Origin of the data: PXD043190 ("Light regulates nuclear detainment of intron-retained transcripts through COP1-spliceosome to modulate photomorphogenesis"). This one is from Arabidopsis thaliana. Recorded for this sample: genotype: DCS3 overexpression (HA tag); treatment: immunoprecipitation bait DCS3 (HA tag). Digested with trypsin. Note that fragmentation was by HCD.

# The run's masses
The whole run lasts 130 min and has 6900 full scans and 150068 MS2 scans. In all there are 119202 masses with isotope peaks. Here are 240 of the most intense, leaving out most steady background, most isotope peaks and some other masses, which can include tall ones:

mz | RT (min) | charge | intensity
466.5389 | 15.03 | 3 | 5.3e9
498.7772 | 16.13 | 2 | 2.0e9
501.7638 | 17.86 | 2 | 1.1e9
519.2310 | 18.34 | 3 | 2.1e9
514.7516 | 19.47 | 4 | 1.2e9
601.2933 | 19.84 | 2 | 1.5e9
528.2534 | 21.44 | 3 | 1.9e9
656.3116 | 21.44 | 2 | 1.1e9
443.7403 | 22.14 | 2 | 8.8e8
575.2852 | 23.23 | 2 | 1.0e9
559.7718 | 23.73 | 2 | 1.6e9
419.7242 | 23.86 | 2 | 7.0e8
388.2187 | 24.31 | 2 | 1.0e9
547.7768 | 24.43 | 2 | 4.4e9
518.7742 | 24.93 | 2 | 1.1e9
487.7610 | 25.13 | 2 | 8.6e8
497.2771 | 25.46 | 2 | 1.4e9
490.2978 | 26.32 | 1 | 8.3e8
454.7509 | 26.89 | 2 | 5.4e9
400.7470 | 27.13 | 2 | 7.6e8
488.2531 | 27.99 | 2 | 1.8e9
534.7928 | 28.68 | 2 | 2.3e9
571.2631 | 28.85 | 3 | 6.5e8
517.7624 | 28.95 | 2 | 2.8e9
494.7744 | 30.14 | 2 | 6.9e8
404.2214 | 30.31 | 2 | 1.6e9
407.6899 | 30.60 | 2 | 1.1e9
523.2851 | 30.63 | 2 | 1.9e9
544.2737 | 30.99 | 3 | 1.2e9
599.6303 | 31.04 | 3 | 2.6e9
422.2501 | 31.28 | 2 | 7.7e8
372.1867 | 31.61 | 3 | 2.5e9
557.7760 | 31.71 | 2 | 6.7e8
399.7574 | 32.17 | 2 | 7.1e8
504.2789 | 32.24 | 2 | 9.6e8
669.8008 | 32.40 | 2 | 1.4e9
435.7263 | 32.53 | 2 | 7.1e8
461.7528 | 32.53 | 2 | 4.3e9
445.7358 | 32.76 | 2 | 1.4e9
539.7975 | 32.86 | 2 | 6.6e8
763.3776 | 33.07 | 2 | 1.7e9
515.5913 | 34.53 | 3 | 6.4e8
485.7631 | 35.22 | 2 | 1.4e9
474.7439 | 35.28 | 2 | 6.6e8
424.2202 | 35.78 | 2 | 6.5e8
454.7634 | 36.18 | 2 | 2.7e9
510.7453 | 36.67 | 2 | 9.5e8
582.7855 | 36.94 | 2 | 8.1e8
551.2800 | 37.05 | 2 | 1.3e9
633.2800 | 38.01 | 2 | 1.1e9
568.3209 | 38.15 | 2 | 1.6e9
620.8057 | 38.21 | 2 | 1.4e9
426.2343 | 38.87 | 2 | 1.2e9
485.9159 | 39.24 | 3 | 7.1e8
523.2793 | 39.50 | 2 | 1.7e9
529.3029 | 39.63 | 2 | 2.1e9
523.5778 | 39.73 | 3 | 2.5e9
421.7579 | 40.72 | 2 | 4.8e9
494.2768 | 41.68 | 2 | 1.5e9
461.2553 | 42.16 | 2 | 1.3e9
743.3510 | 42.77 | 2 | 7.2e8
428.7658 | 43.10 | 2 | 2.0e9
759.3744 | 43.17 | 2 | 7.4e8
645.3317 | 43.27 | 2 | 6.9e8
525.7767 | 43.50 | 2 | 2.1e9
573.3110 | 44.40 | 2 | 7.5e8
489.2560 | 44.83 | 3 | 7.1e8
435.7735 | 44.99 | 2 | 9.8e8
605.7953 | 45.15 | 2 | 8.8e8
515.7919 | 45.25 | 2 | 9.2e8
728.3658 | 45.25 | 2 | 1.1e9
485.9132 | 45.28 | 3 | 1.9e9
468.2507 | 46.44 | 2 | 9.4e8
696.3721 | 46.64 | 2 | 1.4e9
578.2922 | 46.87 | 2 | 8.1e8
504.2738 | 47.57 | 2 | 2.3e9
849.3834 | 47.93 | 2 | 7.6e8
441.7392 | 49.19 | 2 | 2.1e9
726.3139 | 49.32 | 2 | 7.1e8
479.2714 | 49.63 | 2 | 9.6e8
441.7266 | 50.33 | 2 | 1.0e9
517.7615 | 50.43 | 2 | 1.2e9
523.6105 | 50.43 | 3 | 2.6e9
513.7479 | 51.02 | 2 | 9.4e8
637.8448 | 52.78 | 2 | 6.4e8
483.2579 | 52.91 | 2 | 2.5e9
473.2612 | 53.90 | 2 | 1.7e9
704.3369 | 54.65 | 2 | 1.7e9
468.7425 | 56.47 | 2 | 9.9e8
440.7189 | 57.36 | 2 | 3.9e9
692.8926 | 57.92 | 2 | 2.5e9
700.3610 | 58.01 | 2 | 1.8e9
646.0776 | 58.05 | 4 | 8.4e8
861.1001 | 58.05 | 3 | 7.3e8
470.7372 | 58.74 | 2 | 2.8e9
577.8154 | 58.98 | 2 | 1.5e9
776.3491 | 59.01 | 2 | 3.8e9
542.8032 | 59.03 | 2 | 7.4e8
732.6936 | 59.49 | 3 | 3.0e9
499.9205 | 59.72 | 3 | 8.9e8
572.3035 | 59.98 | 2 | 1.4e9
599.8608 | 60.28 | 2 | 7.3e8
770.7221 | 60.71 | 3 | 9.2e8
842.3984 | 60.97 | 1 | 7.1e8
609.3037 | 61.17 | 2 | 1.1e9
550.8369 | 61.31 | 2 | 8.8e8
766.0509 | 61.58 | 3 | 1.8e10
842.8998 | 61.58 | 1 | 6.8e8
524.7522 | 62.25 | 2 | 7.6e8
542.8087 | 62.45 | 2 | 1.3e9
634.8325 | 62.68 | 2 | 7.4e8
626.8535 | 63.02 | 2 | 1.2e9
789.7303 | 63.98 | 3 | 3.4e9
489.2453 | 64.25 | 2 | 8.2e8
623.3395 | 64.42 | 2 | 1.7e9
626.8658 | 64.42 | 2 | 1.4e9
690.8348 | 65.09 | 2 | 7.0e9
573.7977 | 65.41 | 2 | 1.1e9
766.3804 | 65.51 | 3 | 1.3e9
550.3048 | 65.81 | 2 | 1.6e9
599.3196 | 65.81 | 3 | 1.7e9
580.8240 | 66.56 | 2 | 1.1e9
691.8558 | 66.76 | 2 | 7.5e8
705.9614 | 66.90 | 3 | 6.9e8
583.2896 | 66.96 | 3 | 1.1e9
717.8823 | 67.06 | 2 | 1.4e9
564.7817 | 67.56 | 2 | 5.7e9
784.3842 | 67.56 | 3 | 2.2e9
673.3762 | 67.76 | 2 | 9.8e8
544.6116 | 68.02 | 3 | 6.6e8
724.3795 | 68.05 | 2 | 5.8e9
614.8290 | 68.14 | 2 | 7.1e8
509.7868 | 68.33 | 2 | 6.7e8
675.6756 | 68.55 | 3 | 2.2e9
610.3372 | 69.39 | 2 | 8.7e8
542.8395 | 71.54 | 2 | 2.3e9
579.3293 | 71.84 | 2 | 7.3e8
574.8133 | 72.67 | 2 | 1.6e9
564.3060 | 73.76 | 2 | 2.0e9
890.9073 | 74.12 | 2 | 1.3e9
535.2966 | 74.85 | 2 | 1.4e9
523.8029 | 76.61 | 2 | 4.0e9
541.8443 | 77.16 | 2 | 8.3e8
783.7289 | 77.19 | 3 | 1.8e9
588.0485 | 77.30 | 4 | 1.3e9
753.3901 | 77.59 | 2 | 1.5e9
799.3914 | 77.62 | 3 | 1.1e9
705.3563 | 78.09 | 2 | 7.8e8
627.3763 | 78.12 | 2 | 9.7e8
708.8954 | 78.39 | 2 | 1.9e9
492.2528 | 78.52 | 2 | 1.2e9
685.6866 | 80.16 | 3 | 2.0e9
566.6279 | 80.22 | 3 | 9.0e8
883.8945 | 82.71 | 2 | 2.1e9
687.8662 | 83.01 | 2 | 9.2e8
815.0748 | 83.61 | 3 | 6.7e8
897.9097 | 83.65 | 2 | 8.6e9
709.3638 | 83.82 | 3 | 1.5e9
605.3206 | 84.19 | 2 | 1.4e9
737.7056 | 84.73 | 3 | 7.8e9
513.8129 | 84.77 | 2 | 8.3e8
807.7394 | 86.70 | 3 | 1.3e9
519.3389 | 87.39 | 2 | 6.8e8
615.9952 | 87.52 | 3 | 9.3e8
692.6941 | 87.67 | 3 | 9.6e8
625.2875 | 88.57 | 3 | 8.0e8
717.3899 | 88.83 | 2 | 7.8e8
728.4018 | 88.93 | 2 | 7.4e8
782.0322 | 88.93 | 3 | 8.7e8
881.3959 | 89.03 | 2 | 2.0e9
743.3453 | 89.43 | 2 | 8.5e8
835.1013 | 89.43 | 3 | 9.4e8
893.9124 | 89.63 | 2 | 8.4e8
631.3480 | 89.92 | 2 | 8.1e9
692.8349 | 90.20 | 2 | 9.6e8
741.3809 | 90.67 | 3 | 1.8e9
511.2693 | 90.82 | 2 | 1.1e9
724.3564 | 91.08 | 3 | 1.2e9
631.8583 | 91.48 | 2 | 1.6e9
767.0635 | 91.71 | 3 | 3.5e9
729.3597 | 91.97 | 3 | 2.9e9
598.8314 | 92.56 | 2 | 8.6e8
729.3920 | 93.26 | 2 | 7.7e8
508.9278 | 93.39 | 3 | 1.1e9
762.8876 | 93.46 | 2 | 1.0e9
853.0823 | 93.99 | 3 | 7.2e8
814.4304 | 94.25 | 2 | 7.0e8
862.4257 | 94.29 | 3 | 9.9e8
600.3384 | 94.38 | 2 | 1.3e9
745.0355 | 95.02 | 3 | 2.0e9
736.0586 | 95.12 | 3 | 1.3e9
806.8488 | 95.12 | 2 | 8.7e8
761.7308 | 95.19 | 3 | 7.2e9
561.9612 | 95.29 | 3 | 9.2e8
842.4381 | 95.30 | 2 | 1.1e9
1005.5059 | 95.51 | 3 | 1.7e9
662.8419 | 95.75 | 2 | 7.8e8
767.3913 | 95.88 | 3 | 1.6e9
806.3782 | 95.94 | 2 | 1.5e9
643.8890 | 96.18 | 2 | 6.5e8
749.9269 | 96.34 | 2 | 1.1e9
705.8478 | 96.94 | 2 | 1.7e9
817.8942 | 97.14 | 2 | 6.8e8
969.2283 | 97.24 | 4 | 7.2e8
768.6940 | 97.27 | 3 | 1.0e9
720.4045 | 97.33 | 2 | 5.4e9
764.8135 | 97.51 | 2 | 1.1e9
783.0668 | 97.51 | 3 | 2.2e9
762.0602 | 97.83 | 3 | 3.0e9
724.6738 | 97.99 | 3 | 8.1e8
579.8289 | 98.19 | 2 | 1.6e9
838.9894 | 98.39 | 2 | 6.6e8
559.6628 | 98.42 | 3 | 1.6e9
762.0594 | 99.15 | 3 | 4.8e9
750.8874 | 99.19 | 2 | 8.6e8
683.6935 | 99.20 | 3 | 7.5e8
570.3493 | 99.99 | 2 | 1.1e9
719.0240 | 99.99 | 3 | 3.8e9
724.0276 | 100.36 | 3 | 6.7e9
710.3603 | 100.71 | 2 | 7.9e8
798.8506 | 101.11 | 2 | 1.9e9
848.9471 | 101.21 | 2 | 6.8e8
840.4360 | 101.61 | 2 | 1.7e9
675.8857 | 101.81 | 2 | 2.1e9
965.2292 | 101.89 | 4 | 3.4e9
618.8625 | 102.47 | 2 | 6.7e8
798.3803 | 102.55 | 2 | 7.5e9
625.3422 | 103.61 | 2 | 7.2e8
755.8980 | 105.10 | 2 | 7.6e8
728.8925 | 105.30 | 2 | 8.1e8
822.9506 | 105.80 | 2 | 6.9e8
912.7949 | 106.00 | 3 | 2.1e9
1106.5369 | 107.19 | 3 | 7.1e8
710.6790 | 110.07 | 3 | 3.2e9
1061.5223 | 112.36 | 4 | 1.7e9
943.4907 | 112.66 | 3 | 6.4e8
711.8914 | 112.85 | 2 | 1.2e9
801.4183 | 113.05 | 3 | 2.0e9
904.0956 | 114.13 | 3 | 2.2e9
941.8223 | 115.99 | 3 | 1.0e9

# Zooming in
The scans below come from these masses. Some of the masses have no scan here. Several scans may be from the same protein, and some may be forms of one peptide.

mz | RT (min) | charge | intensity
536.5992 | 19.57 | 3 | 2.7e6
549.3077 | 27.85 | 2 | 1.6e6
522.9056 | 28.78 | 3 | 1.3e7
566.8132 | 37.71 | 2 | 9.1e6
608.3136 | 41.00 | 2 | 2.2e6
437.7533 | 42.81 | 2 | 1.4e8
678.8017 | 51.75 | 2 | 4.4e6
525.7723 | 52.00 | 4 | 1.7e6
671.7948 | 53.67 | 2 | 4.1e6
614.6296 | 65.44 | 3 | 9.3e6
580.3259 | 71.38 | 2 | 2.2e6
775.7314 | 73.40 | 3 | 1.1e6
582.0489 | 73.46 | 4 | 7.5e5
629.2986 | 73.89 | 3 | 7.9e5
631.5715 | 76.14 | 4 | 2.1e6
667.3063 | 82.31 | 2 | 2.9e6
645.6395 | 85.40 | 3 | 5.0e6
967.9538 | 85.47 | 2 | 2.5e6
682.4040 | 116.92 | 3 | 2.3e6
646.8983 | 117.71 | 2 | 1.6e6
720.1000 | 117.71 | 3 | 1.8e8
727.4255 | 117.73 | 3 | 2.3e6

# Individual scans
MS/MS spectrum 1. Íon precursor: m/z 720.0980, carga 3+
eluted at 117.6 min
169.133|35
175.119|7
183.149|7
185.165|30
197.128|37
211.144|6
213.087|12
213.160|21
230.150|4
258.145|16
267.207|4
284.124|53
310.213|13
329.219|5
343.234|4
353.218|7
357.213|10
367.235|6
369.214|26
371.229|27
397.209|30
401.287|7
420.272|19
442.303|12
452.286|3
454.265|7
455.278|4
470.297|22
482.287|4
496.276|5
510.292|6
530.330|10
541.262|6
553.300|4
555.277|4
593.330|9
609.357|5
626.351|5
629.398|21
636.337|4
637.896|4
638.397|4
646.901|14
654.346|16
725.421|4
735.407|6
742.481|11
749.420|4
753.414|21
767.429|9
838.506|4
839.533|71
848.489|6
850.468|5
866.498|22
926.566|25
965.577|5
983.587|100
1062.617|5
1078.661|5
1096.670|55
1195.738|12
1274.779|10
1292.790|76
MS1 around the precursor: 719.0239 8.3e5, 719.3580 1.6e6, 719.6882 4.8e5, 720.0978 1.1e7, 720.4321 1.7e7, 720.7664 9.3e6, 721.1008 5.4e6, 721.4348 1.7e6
Fragment annotation: y(1) at 175.119, y(3) at 401.287, y(4) at 530.330, y(5) at 629.398, y(6) at 742.481, y(7) at 839.533, y(7)²⁺ at 420.272, y(8) at 926.566, y(9) at 983.587, y(10) at 1096.670, y(11) at 1195.738, y(12) at 1292.790, y(12)²⁺ at 646.901, b(2) at 213.160, b(4) at 371.229, b(5) at 470.297, b(8) at 753.414, b(9) at 866.498, b(11) at 1062.617, y(8)-NH3²⁺ at 455.278, y(9)-H2O at 965.577, y(10)-H2O at 1078.661, y(12)-H2O at 1274.779, y(12)-H2O²⁺ at 637.896, b(4)-H2O at 353.218, b(5)-H2O at 452.286, b(8)-H2O at 735.407, b(9)-H2O at 848.489, a(2) at 185.165, a(4) at 343.234, a(5) at 442.303, a(8) at 725.421, a(9) at 838.506, internal VP-CO at 169.133, internal IP-CO at 183.149, internal VP at 197.128, internal IP at 211.144, internal PD at 213.087, internal VTG at 258.145, internal PDA at 284.124, internal IPV at 310.213, internal VTGV at 357.213, internal PVIG at 367.235, internal PDAI at 397.209, internal PVIGS at 454.265, internal PDAIPV at 593.330, y(12)-H2O²⁺ M+1 at 638.397
Best hit: IVTGVPDAIPVIGSPLVELLR
Certainty: 0.99

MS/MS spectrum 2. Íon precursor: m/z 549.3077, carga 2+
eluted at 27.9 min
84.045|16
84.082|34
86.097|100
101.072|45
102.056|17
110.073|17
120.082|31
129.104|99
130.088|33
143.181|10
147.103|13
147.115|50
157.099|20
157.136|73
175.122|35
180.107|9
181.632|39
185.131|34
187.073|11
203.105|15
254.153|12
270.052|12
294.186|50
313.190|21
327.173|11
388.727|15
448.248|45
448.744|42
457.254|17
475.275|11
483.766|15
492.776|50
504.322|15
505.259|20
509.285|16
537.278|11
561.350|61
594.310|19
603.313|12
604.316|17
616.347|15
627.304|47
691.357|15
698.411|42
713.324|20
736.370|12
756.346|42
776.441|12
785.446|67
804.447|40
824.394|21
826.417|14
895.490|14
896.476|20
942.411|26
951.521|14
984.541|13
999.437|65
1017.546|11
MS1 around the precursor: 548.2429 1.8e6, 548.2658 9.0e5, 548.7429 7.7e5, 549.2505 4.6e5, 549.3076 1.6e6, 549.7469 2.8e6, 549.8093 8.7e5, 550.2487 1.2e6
Fragment annotation: y(1) at 147.115, y(2) at 294.186, y(4) at 504.322, y(5) at 561.350, y(6) at 698.411, y(7) at 785.446, y(8)²⁺ at 457.254, y(9) at 984.541, y(9)²⁺ at 492.776, b(2) at 185.131, b(3) at 313.190, b(5) at 537.278, b(6) at 594.310, b(7) at 691.357, b(8) at 804.447, b(9) at 951.521, y(1)-H2O at 129.104, y(1)-NH3 at 130.088, y(8)-H2O at 895.490, y(8)-NH3 at 896.476, y(8)-H2O²⁺ at 448.248, y(8)-NH3²⁺ at 448.744, y(9)-H2O²⁺ at 483.766, a(2) at 157.136, Imm-Q-NH3 at 84.045, Imm-K-NH3 at 84.082, Imm-L/I at 86.097, Imm-Q at 101.072, Imm-H at 110.073, Imm-F at 120.082
Best hit: LAQSHGPIFK
Certainty: 0.99
Probably co-isolated: VGGEEGYTMR, 2+, precursor 549.75. Ions: b(2) at 157.099, y(1) at 175.122, y(5) at 627.304, y(6) at 756.346, y(8) at 942.411, y(9) at 999.437

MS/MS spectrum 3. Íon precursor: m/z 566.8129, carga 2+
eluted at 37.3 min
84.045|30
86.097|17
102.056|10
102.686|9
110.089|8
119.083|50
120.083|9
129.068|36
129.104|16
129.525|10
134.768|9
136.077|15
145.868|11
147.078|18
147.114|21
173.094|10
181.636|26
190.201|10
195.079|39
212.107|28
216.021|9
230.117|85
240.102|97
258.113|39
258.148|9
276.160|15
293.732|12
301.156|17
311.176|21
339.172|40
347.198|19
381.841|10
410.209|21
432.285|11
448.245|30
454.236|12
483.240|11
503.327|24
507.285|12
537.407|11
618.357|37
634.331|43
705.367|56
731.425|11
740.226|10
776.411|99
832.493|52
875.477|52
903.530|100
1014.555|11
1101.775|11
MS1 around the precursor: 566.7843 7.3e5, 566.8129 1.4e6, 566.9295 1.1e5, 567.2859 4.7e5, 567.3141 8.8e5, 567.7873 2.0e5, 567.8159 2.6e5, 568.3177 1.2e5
Fragment annotation: y(1) at 147.114, y(4) at 432.285, y(5) at 503.327, y(6) at 618.357, y(8) at 832.493, y(9) at 903.530, b(2) at 230.117, b(3) at 301.156, y(1)-H2O at 129.104, y(10)-NH3 at 1014.555, b(2)-H2O at 212.107, Imm-Q-NH3 at 84.045, Imm-L/I at 86.097
Best hit: TQATIDAATIK
Certainty: 0.99
Probably co-isolated: EQVAAWTAEK, 2+, precursor 566.78. Ions: b(2) at 258.113, y(2) at 276.160, y(3) at 347.198, y(4) at 448.245, y(5) at 634.331, y(6) at 705.367, y(7) at 776.411, y(8) at 875.477

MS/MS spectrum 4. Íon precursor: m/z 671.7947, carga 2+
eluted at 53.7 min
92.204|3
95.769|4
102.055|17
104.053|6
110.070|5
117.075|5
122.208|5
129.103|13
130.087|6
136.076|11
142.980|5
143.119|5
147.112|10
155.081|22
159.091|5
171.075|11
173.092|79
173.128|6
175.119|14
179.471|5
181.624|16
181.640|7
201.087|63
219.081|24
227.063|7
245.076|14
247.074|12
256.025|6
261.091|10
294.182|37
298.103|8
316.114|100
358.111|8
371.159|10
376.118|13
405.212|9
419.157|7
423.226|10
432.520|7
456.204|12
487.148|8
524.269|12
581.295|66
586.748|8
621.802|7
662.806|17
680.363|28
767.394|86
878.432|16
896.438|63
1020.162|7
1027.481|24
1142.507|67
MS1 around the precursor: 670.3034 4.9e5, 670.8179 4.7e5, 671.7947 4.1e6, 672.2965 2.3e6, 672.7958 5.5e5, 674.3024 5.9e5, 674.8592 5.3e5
Fragment annotation: y(1) at 147.112, y(2) at 294.182, y(3) at 423.226, y(4) at 524.269, y(5) at 581.295, y(6) at 680.363, y(7) at 767.394, y(8) at 896.438, y(9) at 1027.481, y(10) at 1142.507, b(2) at 201.087, b(3) at 316.114, y(1)-H2O at 129.103, y(1)-NH3 at 130.087, y(3)-H2O at 405.212, y(8)-H2O at 878.432, b(3)-H2O at 298.103, a(2) at 173.092, internal DM-CO at 219.081, internal ED at 245.076, internal DM at 247.074, internal ME at 261.091, internal EDM at 376.118, Imm-E at 102.055, Imm-M at 104.053
Best hit: AEDMESVGTEFK
Certainty: 0.99

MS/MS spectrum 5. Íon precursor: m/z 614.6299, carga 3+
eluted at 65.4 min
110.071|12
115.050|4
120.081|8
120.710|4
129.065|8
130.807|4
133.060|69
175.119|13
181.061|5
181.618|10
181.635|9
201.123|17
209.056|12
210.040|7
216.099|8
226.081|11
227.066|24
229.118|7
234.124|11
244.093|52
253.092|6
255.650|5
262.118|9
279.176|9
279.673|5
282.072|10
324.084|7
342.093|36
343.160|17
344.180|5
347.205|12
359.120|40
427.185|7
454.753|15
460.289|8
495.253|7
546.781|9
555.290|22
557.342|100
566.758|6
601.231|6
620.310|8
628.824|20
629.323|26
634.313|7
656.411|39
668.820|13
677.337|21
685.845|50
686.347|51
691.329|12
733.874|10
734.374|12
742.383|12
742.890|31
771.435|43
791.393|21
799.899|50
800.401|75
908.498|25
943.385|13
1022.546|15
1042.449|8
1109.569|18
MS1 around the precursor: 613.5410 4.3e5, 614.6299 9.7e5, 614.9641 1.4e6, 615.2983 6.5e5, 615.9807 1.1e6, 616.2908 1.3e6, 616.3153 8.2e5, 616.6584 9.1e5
Fragment annotation: y(1) at 175.119, y(3) at 347.205, y(4) at 460.289, y(5) at 557.342, y(5)²⁺ at 279.176, y(6) at 656.411, y(7) at 771.435, y(8) at 908.498, y(8)²⁺ at 454.753, y(9) at 1022.546, y(10) at 1109.569, y(10)²⁺ at 555.290, y(11)²⁺ at 628.824, y(12)²⁺ at 685.845, y(13)²⁺ at 742.383, y(14)²⁺ at 799.899, b(2) at 244.093, b(3) at 359.120, y(10)-NH3²⁺ at 546.781, y(11)-NH3²⁺ at 620.310, y(12)-NH3²⁺ at 677.337, y(13)-NH3²⁺ at 733.874, y(14)-NH3²⁺ at 791.393, b(2)-H2O at 226.081, b(2)-NH3 at 227.066, b(3)-NH3 at 342.093, a(2) at 216.099, internal DI-CO at 201.123, internal DI at 229.118, internal NF-CO at 234.124, internal HD at 253.092, internal NF at 262.118, internal DIN at 343.160, Imm-H at 110.071, Imm-F at 120.081, y(11)²⁺ M+1 at 629.323, y(12)²⁺ M+1 at 686.347, y(13)-NH3²⁺ M+1 at 734.374, y(14)²⁺ M+1 at 800.401
Best hit: DQDINFSNHDVPLTAR
Certainty: 0.99

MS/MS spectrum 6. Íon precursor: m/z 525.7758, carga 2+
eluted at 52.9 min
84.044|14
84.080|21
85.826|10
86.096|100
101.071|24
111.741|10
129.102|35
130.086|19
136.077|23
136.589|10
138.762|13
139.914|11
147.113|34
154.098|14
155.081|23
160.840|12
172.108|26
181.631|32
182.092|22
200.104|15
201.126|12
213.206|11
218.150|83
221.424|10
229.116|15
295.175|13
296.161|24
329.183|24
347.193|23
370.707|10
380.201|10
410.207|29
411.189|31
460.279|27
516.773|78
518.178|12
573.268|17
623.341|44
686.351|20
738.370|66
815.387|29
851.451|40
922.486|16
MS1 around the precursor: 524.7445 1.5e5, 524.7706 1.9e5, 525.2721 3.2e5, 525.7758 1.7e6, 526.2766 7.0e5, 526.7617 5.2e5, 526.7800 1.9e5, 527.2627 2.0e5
Fragment annotation: y(1) at 147.113, y(2) at 218.150, y(3) at 347.193, y(4) at 460.279, y(5) at 623.341, y(6) at 738.370, y(7) at 851.451, y(8) at 922.486, b(2) at 200.104, y(1)-H2O at 129.102, y(1)-NH3 at 130.086, y(2)-NH3 at 201.126, y(3)-H2O at 329.183, b(2)-H2O at 182.092, b(3)-H2O at 295.175, b(3)-NH3 at 296.161, b(4)-H2O at 410.207, b(4)-NH3 at 411.189, b(5)-H2O at 573.268, b(6)-H2O at 686.351, b(7)-H2O at 815.387, a(1) at 101.071, a(2) at 172.108, precursor-H2O²⁺ at 516.773, internal LD at 229.116, Imm-E-H2O at 84.044, Imm-K-NH3 at 84.080, Imm-L/I at 86.096, Imm-Y at 136.077
Best hit: QALDYLEAK
Certainty: 0.99

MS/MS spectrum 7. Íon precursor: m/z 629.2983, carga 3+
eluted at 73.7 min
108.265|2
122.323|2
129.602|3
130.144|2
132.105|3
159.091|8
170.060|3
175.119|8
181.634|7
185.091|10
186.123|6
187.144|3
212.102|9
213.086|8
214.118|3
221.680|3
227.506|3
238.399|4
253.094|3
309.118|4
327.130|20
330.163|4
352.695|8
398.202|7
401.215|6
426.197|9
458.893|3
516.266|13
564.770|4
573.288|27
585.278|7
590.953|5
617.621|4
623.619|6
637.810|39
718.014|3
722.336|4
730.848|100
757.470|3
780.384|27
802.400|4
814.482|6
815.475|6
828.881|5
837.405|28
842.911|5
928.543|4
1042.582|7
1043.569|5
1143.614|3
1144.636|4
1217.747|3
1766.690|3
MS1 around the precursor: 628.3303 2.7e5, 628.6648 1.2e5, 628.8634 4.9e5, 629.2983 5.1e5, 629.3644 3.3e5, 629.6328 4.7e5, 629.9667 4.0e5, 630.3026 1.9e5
Fragment annotation: y(1) at 175.119, y(3) at 401.215, y(5)²⁺ at 352.695, y(8)²⁺ at 516.266, y(9)²⁺ at 573.288, y(10)²⁺ at 637.810, y(11)²⁺ at 730.848, y(12)²⁺ at 780.384, y(13)²⁺ at 837.405, y(14)³⁺ at 590.953, b(2) at 213.086, b(3) at 327.130, b(4) at 426.197, y(9)-NH3²⁺ at 564.770, y(11)-NH3²⁺ at 722.336, b(3)-H2O at 309.118, a(2) at 185.091, a(4) at 398.202, precursor-NH3³⁺ at 623.619, internal NV-CO at 186.123, internal PN at 212.102, internal NV at 214.118, Imm-W at 159.091
Best hit: DPNVWENPTEFRPER
Certainty: 0.99

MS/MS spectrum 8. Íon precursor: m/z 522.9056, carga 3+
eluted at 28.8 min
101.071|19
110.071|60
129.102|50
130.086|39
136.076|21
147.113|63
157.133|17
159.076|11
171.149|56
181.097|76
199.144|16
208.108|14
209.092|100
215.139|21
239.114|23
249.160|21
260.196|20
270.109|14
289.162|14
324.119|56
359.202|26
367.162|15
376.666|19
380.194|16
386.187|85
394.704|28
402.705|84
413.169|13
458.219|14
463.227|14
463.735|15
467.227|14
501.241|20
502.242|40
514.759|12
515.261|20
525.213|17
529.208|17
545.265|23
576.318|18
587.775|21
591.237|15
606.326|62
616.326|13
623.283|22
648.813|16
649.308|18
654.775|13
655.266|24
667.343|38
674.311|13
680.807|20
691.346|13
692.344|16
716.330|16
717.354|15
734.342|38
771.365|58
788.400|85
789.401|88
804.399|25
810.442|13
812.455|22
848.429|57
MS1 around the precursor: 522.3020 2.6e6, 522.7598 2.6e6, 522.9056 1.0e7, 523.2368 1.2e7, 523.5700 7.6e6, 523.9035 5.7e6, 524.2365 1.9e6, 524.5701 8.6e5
Fragment annotation: nothing assigned
Best hit: unassigned

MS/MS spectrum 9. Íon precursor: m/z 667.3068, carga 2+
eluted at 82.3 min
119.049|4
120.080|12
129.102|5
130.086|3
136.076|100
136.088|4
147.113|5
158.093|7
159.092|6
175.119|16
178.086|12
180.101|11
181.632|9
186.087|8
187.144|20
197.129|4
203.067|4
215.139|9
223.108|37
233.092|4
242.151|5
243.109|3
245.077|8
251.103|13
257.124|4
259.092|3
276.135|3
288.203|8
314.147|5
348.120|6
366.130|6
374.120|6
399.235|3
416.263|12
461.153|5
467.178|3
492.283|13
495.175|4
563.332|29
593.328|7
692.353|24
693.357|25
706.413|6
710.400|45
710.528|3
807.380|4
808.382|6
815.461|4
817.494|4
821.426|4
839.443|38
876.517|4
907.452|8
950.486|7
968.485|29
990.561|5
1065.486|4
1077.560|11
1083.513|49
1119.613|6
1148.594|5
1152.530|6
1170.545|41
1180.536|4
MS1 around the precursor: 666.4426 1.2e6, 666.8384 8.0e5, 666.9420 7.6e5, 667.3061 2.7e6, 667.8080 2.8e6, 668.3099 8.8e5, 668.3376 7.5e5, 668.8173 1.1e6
Fragment annotation: y(1) at 175.119, y(2) at 288.203, y(3) at 416.263, y(4) at 563.332, y(5) at 710.400, y(6) at 839.443, y(7) at 968.485, y(8) at 1083.513, y(9) at 1170.545, b(2) at 251.103, b(3) at 366.130, b(4) at 495.175, y(1)-NH3 at 158.093, y(3)-NH3 at 399.235, y(6)-H2O at 821.426, y(9)-H2O at 1152.530, b(2)-H2O at 233.092, b(3)-H2O at 348.120, a(2) at 223.108, a(4) at 467.178, internal SD at 203.067, internal QI at 242.151, internal DE at 245.077, internal EE at 259.092, internal FQ at 276.135, internal DEE at 374.120, internal SDEE at 461.153, Imm-F at 120.080, Imm-Y at 136.076
Best hit: YSDEEFFQIR
Certainty: 0.99
Probably co-isolated: NAAGLVDPAYWR, 2+, precursor 666.84. Ions: b(2) at 186.087, b(3) at 257.124, b(4) at 314.147, y(5) at 692.353, y(6) at 807.380

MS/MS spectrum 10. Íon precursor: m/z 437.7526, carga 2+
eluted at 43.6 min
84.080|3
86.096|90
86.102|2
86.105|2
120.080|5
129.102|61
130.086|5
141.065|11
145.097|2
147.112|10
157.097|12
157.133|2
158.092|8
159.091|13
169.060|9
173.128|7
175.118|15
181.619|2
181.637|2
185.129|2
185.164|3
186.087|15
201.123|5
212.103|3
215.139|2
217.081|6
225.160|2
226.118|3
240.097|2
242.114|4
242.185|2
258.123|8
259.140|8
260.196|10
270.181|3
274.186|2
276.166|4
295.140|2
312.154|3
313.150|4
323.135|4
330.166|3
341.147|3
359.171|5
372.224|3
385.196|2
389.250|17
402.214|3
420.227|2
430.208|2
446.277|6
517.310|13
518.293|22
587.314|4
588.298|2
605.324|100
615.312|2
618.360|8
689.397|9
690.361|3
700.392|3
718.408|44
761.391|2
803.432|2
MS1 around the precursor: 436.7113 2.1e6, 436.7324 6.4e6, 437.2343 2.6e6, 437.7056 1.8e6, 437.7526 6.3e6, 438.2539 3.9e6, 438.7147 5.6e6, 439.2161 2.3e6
Fragment annotation: y(1) at 175.118, y(2) at 276.166, y(3) at 389.250, y(4) at 518.293, y(5) at 605.324, y(6) at 718.408, b(2) at 157.097, b(3) at 270.181, b(7) at 700.392, y(1)-NH3 at 158.092, y(2)-NH3 at 259.140, y(3)-NH3 at 372.224, y(5)-H2O at 587.314, y(5)-NH3 at 588.298, a(2) at 129.102, a(3) at 242.185, internal IS-CO at 173.128, internal IS at 201.123, internal IT at 215.139, internal SE at 217.081, internal ISE-H2O at 312.154, internal ISE at 330.166, Imm-L/I at 86.096
Best hit: GVISEITR
Certainty: 0.99

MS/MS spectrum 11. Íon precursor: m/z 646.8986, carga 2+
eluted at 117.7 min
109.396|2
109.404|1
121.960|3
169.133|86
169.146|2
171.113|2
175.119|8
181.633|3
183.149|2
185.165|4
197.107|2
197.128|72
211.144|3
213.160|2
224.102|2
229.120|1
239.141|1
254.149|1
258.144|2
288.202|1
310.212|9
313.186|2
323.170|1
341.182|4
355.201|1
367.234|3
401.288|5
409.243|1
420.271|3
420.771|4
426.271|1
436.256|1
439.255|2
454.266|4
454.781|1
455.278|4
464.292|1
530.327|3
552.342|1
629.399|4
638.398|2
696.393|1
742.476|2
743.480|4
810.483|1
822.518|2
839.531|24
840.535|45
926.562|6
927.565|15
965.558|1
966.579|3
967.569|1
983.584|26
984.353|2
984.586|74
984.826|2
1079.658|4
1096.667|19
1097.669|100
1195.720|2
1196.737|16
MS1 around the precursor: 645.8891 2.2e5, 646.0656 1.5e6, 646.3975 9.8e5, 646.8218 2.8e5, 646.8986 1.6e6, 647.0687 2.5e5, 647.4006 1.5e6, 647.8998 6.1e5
Compared with scan 1, this peptide measures about 865.49 Da lighter. The two peak together, so the shorter may have broken off the longer in the ion source. Shared peaks include scan 1's y(5), y(6), y(7), y(7)²⁺, y(8), y(9), y(10) and y(11). Shifted by that mass: that scan's b(11) to 197.128 (b(2) here).
Fragment annotation: y(1) at 175.119, y(2) at 288.202, y(3) at 401.288, y(4) at 530.327, y(5) at 629.399, y(6) at 742.476, y(7) at 839.531, y(7)²⁺ at 420.271, y(8) at 926.562, y(9) at 983.584, y(10) at 1096.667, y(11) at 1195.720, b(2) at 197.128, b(3) at 310.212, b(4) at 367.234, b(5) at 454.266, y(7)-NH3 at 822.518, y(8)-H2O²⁺ at 454.781, y(8)-NH3²⁺ at 455.278, y(10)-NH3 at 1079.658, b(5)-H2O at 436.256, a(2) at 169.133, a(5) at 426.271, internal IG at 171.113, internal PL-CO at 183.149, internal VI-CO at 185.165, internal PL at 211.144, internal VI at 213.160, internal VE at 229.120, internal IGS at 258.144, internal PLVE at 439.255, internal PLVEL at 552.342
Best hit: PVIGSPLVELLR
Certainty: 0.99

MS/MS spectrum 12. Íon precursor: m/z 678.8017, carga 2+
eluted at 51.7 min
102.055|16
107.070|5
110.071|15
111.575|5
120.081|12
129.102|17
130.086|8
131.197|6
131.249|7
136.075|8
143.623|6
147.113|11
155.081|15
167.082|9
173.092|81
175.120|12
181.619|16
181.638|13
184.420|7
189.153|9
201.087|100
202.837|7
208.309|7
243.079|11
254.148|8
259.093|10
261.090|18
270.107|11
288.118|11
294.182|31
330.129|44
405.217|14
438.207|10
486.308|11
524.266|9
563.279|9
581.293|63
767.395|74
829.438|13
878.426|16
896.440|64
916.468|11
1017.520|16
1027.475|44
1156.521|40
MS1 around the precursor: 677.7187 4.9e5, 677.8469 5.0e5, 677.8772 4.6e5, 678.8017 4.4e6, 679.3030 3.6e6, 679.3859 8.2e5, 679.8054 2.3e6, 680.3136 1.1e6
Fragment annotation: y(1) at 147.113, y(2) at 294.182, y(4) at 524.266, y(5) at 581.293, y(7) at 767.395, y(8) at 896.440, y(9) at 1027.475, y(10) at 1156.521, b(2) at 201.087, b(3) at 330.129, y(1)-H2O at 129.102, y(1)-NH3 at 130.086, y(3)-H2O at 405.217, y(5)-H2O at 563.279, y(8)-H2O at 878.426, a(2) at 173.092, internal EM-H2O at 243.079, internal EE at 259.093, internal EM at 261.090, internal GTE-H2O at 270.107, internal GTE at 288.118, Imm-E at 102.055, Imm-F at 120.081
Best hit: AEEMESVGTEFK
Certainty: 0.99

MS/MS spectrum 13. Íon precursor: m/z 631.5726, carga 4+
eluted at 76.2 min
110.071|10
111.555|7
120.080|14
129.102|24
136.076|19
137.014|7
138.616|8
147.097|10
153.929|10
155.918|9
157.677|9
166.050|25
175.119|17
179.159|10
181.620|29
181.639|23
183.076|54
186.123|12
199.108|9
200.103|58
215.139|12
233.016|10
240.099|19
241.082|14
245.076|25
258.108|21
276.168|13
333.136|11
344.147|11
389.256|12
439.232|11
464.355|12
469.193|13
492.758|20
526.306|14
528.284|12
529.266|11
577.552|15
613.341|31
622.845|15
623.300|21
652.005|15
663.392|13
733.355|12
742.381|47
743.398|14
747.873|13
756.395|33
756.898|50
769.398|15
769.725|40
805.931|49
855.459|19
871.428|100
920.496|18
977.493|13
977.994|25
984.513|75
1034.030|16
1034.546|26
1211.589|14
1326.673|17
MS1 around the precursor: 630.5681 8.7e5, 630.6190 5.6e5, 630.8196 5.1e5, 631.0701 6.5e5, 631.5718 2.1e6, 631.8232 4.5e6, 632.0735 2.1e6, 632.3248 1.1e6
Fragment annotation: y(1) at 175.119, y(2) at 276.168, y(3) at 389.256, y(4) at 526.306, y(5) at 613.341, y(6) at 742.381, y(7) at 871.428, y(8) at 984.513, y(8)²⁺ at 492.758, y(11) at 1326.673, y(13)²⁺ at 756.395, y(14)²⁺ at 805.931, y(15)²⁺ at 855.459, y(17)²⁺ at 977.493, y(17)³⁺ at 652.005, y(18)²⁺ at 1034.030, b(2) at 200.103, y(3)-H2O²⁺ at 186.123, y(13)-NH3²⁺ at 747.873, b(2)-NH3 at 183.076, internal IT at 215.139, internal QE-H2O at 240.099, internal DE at 245.076, internal QE at 258.108, internal DEV at 344.147, internal SHIT at 439.232, Imm-H at 110.071, y(13)²⁺ M+1 at 756.898, y(17)²⁺ M+1 at 977.994
Best hit: AQQELDEVVGKDNIIEESHITR
Certainty: 0.99

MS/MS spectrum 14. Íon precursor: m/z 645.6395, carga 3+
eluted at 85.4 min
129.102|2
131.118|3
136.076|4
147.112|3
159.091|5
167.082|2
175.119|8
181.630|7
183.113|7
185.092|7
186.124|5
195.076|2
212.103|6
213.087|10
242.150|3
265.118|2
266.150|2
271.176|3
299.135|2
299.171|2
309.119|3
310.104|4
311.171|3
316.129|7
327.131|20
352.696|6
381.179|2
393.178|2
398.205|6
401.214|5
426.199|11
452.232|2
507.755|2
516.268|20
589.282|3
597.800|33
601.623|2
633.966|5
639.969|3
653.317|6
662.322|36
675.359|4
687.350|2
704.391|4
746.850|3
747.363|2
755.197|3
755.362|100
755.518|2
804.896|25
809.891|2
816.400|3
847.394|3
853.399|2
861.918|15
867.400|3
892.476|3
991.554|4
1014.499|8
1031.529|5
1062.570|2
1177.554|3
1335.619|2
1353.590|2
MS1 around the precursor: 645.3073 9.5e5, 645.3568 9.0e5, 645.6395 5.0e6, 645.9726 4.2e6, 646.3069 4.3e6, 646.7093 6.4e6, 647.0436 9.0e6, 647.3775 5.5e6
Fragment annotation: y(1) at 175.119, y(3) at 401.214, y(5) at 704.391, y(5)²⁺ at 352.696, y(8) at 1031.529, y(8)²⁺ at 516.268, y(9)²⁺ at 597.800, y(10)²⁺ at 662.322, y(11)²⁺ at 755.362, y(12)²⁺ at 804.896, y(13)²⁺ at 861.918, b(2) at 213.087, b(3) at 327.131, b(4) at 426.199, y(6)-NH3 at 816.400, y(8)-NH3 at 1014.499, y(8)-NH3²⁺ at 507.755, y(9)-NH3²⁺ at 589.282, y(10)-H2O²⁺ at 653.317, y(11)-NH3²⁺ at 746.850, y(13)-NH3²⁺ at 853.399, b(2)-H2O at 195.076, b(3)-H2O at 309.119, b(3)-NH3 at 310.104, a(2) at 185.092, a(3) at 299.135, a(4) at 398.205, precursor-NH3³⁺ at 639.969, internal PN at 212.103, internal PNV at 311.171, internal WE at 316.129, Imm-Y at 136.076, Imm-W at 159.091
Best hit: DPNVWEYPTEFRPER
Certainty: 0.99

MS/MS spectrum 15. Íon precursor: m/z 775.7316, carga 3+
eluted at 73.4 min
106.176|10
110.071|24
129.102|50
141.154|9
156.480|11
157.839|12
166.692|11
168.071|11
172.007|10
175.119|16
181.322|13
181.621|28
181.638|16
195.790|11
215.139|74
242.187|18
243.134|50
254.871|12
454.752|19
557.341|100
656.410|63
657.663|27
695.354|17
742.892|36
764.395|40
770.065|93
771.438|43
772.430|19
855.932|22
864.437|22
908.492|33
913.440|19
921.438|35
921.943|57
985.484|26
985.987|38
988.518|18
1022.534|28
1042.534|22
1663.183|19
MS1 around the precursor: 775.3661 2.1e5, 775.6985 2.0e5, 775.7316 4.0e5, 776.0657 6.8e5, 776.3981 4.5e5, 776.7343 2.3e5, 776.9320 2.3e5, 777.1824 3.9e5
Against scan 5, this peptide measures about 483.31 Da heavier. Shared peaks include scan 5's y(1), y(5), y(6), y(7), y(8), y(8)²⁺ and y(9).
Fragment annotation: y(1) at 175.119, y(5) at 557.341, y(6) at 656.410, y(7) at 771.438, y(8) at 908.492, y(8)²⁺ at 454.752, y(9) at 1022.534, y(16)²⁺ at 921.438, y(17)²⁺ at 985.484, b(2) at 243.134, a(2) at 215.139, precursor-NH3³⁺ at 770.065, internal LK at 242.187, Imm-H at 110.071, y(16)²⁺ M+1 at 921.943, y(17)²⁺ M+1 at 985.987
Best hit: EILKDQDINFSNHDVPLTAR
Certainty: 0.90

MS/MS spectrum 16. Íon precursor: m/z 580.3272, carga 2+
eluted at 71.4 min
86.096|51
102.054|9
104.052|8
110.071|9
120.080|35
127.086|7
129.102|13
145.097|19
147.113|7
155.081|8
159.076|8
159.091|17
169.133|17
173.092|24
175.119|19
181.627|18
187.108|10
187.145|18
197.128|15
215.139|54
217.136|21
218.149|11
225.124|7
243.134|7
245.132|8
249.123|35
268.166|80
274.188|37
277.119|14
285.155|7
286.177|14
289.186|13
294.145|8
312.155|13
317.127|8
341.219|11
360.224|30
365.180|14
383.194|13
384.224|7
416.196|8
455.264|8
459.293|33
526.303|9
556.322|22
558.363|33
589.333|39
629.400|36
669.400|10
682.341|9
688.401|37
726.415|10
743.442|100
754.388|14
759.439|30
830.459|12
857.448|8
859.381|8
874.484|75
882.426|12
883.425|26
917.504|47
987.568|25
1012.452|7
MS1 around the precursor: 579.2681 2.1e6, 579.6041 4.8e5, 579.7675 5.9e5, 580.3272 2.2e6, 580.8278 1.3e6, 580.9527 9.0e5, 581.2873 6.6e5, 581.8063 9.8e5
Fragment annotation: y(1) at 147.113, y(2) at 218.149, y(3) at 289.186, y(4) at 360.224, y(5) at 459.293, y(6) at 558.363, y(7) at 629.400, y(8) at 743.442, y(9) at 874.484, y(10) at 987.568, b(2) at 173.092, b(3) at 286.177, y(1)-H2O at 129.102, y(8)-NH3 at 726.415, y(9)-NH3 at 857.448, b(2)-H2O at 155.081, b(3)-H2O at 268.166, a(2) at 145.097, internal TL-CO at 187.145, internal TL-H2O at 197.128, internal TL at 215.139, internal LM-CO at 217.136, internal LM at 245.132, internal NAV at 285.155, internal MNA at 317.127, internal AVVA at 341.219, internal NAVV at 384.224, internal MNAV at 416.196, Imm-L/I at 86.096, Imm-M at 104.052
Best hit: ATLMNAVVAAAK
Certainty: 0.99

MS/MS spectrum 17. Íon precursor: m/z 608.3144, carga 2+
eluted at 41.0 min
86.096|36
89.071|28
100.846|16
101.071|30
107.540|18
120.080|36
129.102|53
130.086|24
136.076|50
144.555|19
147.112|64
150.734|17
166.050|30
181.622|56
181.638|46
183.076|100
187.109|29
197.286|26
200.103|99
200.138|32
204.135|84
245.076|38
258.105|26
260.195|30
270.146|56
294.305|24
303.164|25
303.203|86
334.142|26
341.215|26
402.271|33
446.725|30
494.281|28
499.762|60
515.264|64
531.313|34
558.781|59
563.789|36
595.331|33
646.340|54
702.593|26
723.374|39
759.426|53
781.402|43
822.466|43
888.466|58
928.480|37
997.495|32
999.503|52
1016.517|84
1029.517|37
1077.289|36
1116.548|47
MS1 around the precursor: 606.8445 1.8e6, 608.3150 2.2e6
Fragment annotation: y(1) at 147.112, y(2) at 204.135, y(3) at 303.203, y(4) at 402.271, y(5) at 531.313, y(6) at 646.340, y(7) at 759.426, y(8) at 888.466, y(9) at 1016.517, b(2) at 200.103, y(1)-H2O at 129.102, y(1)-NH3 at 130.086, y(2)-NH3 at 187.109, y(9)-NH3 at 999.503, y(9)-H2O²⁺ at 499.762, y(10)-H2O²⁺ at 563.789, b(2)-NH3 at 183.076, internal DE at 245.076, Imm-L/I at 86.096, Imm-Q at 101.071
Best hit: AQQELDEVVGK
Certainty: 0.99

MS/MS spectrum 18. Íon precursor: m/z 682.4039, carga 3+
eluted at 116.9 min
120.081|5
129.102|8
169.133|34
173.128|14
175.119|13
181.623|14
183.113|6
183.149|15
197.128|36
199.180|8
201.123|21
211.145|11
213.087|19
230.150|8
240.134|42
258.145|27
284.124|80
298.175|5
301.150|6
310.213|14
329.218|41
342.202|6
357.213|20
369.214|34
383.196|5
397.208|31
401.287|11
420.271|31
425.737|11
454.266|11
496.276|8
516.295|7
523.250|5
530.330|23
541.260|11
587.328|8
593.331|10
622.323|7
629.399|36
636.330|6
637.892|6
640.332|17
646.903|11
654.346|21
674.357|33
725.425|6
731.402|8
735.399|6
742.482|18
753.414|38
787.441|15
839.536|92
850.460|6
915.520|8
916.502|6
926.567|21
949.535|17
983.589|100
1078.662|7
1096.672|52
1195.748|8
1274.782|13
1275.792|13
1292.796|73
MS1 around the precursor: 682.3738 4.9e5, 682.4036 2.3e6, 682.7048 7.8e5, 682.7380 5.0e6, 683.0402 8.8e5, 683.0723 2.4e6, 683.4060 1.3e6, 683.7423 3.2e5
Compared with scan 1, this peptide measures about 113.08 Da lighter. Recurring here: that scan's y(7), y(7)²⁺, y(8), y(9), y(10), y(11), y(12) and y(12)²⁺. Shifted by that mass: that scan's b(4) to 258.145 (b(3) here), b(5) to 357.213 (b(4) here), b(8) to 640.332 (b(7) here), b(9) to 753.414 (b(8) here), b(11) to 949.535 (b(10) here).
Fragment annotation: y(1) at 175.119, y(3) at 401.287, y(4) at 530.330, y(5) at 629.399, y(6) at 742.482, y(7) at 839.536, y(7)²⁺ at 420.271, y(8) at 926.567, y(9) at 983.589, y(10) at 1096.672, y(11) at 1195.748, y(12) at 1292.796, y(12)²⁺ at 646.903, b(2) at 201.123, b(3) at 258.145, b(4) at 357.213, b(5) at 454.266, b(7) at 640.332, b(8) at 753.414, b(9) at 850.460, b(10) at 949.535, y(10)-H2O at 1078.662, y(12)-H2O at 1274.782, y(12)-H2O²⁺ at 637.892, b(2)-H2O at 183.113, b(3)-H2O at 240.134, b(7)-H2O at 622.323, b(8)-H2O at 735.399, a(2) at 173.128, a(3) at 230.150, a(4) at 329.218, internal VP-CO at 169.133, internal IP-CO at 183.149, internal VP at 197.128, internal IP at 211.145, internal PD at 213.087, internal PDA at 284.124, internal SPL at 298.175, internal IPV at 310.213, internal LVE at 342.202, internal PDAI at 397.208, internal PDAIPV at 593.331, y(12)-H2O M+1 at 1275.792
Best hit: VTGVPDAIPVIGSPLVELLR
Certainty: 0.99

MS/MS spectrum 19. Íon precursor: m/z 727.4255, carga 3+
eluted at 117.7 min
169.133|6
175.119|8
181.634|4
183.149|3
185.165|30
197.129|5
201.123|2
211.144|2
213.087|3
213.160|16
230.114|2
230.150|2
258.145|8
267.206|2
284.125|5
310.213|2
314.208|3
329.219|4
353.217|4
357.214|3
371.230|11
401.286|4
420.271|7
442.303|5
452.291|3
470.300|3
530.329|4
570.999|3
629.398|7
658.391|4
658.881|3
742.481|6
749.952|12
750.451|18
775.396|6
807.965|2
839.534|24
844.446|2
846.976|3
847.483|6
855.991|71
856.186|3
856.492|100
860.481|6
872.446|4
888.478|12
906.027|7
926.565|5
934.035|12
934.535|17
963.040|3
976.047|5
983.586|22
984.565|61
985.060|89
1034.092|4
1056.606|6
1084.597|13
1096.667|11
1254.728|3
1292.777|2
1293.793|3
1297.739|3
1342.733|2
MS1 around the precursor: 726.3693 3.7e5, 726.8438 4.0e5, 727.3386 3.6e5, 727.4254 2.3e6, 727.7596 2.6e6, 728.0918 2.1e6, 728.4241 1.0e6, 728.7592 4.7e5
Relative to scan 1, this peptide measures about 21.98 Da heavier. Recurring here: that scan's y(4), y(5), y(6), y(7), y(7)²⁺, y(8), y(9) and y(10). Moved by the same mass: scan 1's b(8) to 775.396, b(9) to 888.478, b(11) to 1084.597.
Fragment annotation: y(1) at 175.119, y(3) at 401.286, y(4) at 530.329, y(5) at 629.398, y(6) at 742.481, y(7) at 839.534, y(7)²⁺ at 420.271, y(8) at 926.565, y(9) at 983.586, y(10) at 1096.667, y(16)²⁺ at 855.991, y(18)²⁺ at 934.035, y(19)²⁺ at 984.565, y(20)²⁺ at 1034.092, b(2) at 213.160, b(3) at 314.208, b(4) at 371.230, b(5) at 470.300, b(8) at 775.396, b(9) at 888.478, b(11) at 1084.597, y(16)-NH3²⁺ at 847.483, y(19)-NH3²⁺ at 976.047, b(4)-H2O at 353.217, b(5)-H2O at 452.291, a(2) at 185.165, a(5) at 442.303, a(9) at 860.481, a(11) at 1056.606, internal VP-CO at 169.133, internal IP-CO at 183.149, internal VP at 197.129, internal VT at 201.123, internal IP at 211.144, internal VTG at 258.145, internal IPV at 310.213, internal VTGV at 357.214, y(16)²⁺ M+1 at 856.492, y(18)²⁺ M+1 at 934.535, y(19)²⁺ M+1 at 985.060
Best hit: IVTGVPDAIPVIGSPLVELLR, carrying a sodium ion in place of a proton (+21.982 Da) at an undetermined site
Certainty: 0.90

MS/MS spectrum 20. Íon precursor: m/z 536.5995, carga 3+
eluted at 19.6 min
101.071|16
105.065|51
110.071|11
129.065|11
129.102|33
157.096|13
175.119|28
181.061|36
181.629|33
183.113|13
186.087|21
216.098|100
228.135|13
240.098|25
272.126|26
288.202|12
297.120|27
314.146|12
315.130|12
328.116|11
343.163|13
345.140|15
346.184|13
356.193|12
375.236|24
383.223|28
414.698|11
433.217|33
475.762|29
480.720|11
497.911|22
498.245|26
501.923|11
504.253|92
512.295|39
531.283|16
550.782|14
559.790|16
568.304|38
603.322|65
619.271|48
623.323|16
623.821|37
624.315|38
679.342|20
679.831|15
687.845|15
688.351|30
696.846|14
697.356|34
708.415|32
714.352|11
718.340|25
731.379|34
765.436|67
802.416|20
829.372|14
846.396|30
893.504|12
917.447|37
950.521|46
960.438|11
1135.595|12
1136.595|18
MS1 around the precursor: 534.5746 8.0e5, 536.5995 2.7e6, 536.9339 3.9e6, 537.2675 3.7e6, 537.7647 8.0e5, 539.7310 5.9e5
Fragment annotation: y(1) at 175.119, y(2) at 288.202, y(3) at 375.236, y(4) at 512.295, y(6) at 708.415, y(7) at 765.436, y(7)²⁺ at 383.223, y(8) at 893.504, y(9) at 950.521, y(9)²⁺ at 475.762, y(11) at 1135.595, y(11)²⁺ at 568.304, y(13)²⁺ at 696.846, b(2) at 216.098, b(3) at 345.140, y(10)-NH3²⁺ at 531.283, y(11)-NH3²⁺ at 559.790, y(12)-H2O²⁺ at 623.323, y(12)-NH3²⁺ at 623.821, y(13)-H2O²⁺ at 687.845, b(3)-NH3 at 328.116, internal EQG-H2O at 297.120, internal QGQ at 314.146, internal EQG at 315.130, Imm-Q at 101.071, Imm-H at 110.071
Best hit: SQEQGQGQGPVHSIR
Certainty: 0.99

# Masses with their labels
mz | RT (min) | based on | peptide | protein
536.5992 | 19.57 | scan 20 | SQEQGQGQGPVHSIR | CER26
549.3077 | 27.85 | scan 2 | LAQSHGPIFK | Uncharacterized protein (A0A654FNG9)
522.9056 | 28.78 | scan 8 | unknown | -
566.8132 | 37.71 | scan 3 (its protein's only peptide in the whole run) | TQATIDAATIK | hypothetical protein (A0A7G2E850) (rests on one peptide)
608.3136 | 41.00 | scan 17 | AQQELDEVVGK | Uncharacterized protein (A0A654FNG9)
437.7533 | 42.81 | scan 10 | GVISEITR | a variant or close relative of Uncharacterized protein (A0A654FNG9)
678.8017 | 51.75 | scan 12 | AEEMESVGTEFK | Uncharacterized protein (A0A654FNG9)
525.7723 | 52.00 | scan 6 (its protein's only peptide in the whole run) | QALDYLEAK | NRPC2 (rests on one peptide)
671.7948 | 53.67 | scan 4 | AEDMESVGTEFK | a variant or close relative of Uncharacterized protein (A0A654FNG9)
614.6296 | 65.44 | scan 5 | DQDINFSNHDVPLTAR | Uncharacterized protein (A0A654FNG9)
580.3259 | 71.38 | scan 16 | ATLMNAVVAAAK | PROC1
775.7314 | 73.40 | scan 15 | EILKDQDINFSNHDVPLTAR | Uncharacterized protein (A0A654FNG9)
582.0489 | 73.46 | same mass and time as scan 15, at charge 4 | EILKDQDINFSNHDVPLTAR | Uncharacterized protein (A0A654FNG9)
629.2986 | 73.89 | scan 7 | DPNVWENPTEFRPER | a variant or close relative of Uncharacterized protein (A0A654FNG9)
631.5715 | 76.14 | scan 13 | AQQELDEVVGKDNIIEESHITR | Uncharacterized protein (A0A654FNG9)
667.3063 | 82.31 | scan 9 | YSDEEFFQIR | Uncharacterized protein (F4JKZ9)
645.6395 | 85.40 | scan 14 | DPNVWEYPTEFRPER | Uncharacterized protein (A0A654FNG9)
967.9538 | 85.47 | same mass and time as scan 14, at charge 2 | DPNVWEYPTEFRPER | Uncharacterized protein (A0A654FNG9)
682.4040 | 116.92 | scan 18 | VTGVPDAIPVIGSPLVELLR | petB
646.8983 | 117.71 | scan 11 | PVIGSPLVELLR | petB
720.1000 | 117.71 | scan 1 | IVTGVPDAIPVIGSPLVELLR | petB
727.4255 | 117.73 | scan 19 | IVTGVPDAIPVIGSPLVELLR with a sodium ion in place of a proton (+21.982 Da); the site is not settled | petB

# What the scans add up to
- Scans 1, 11, 18 and 19: 3 peptides of Cytochrome b6 (petB, P56773). These scans cover residues 150-170 of its 215 residues.
- Scans 2, 4, 5, 7, 10, 12, 13, 14, 15 and 17: 10 peptides of Uncharacterized protein (AN1_LOCUS17829, A0A654FNG9) or of its close relatives.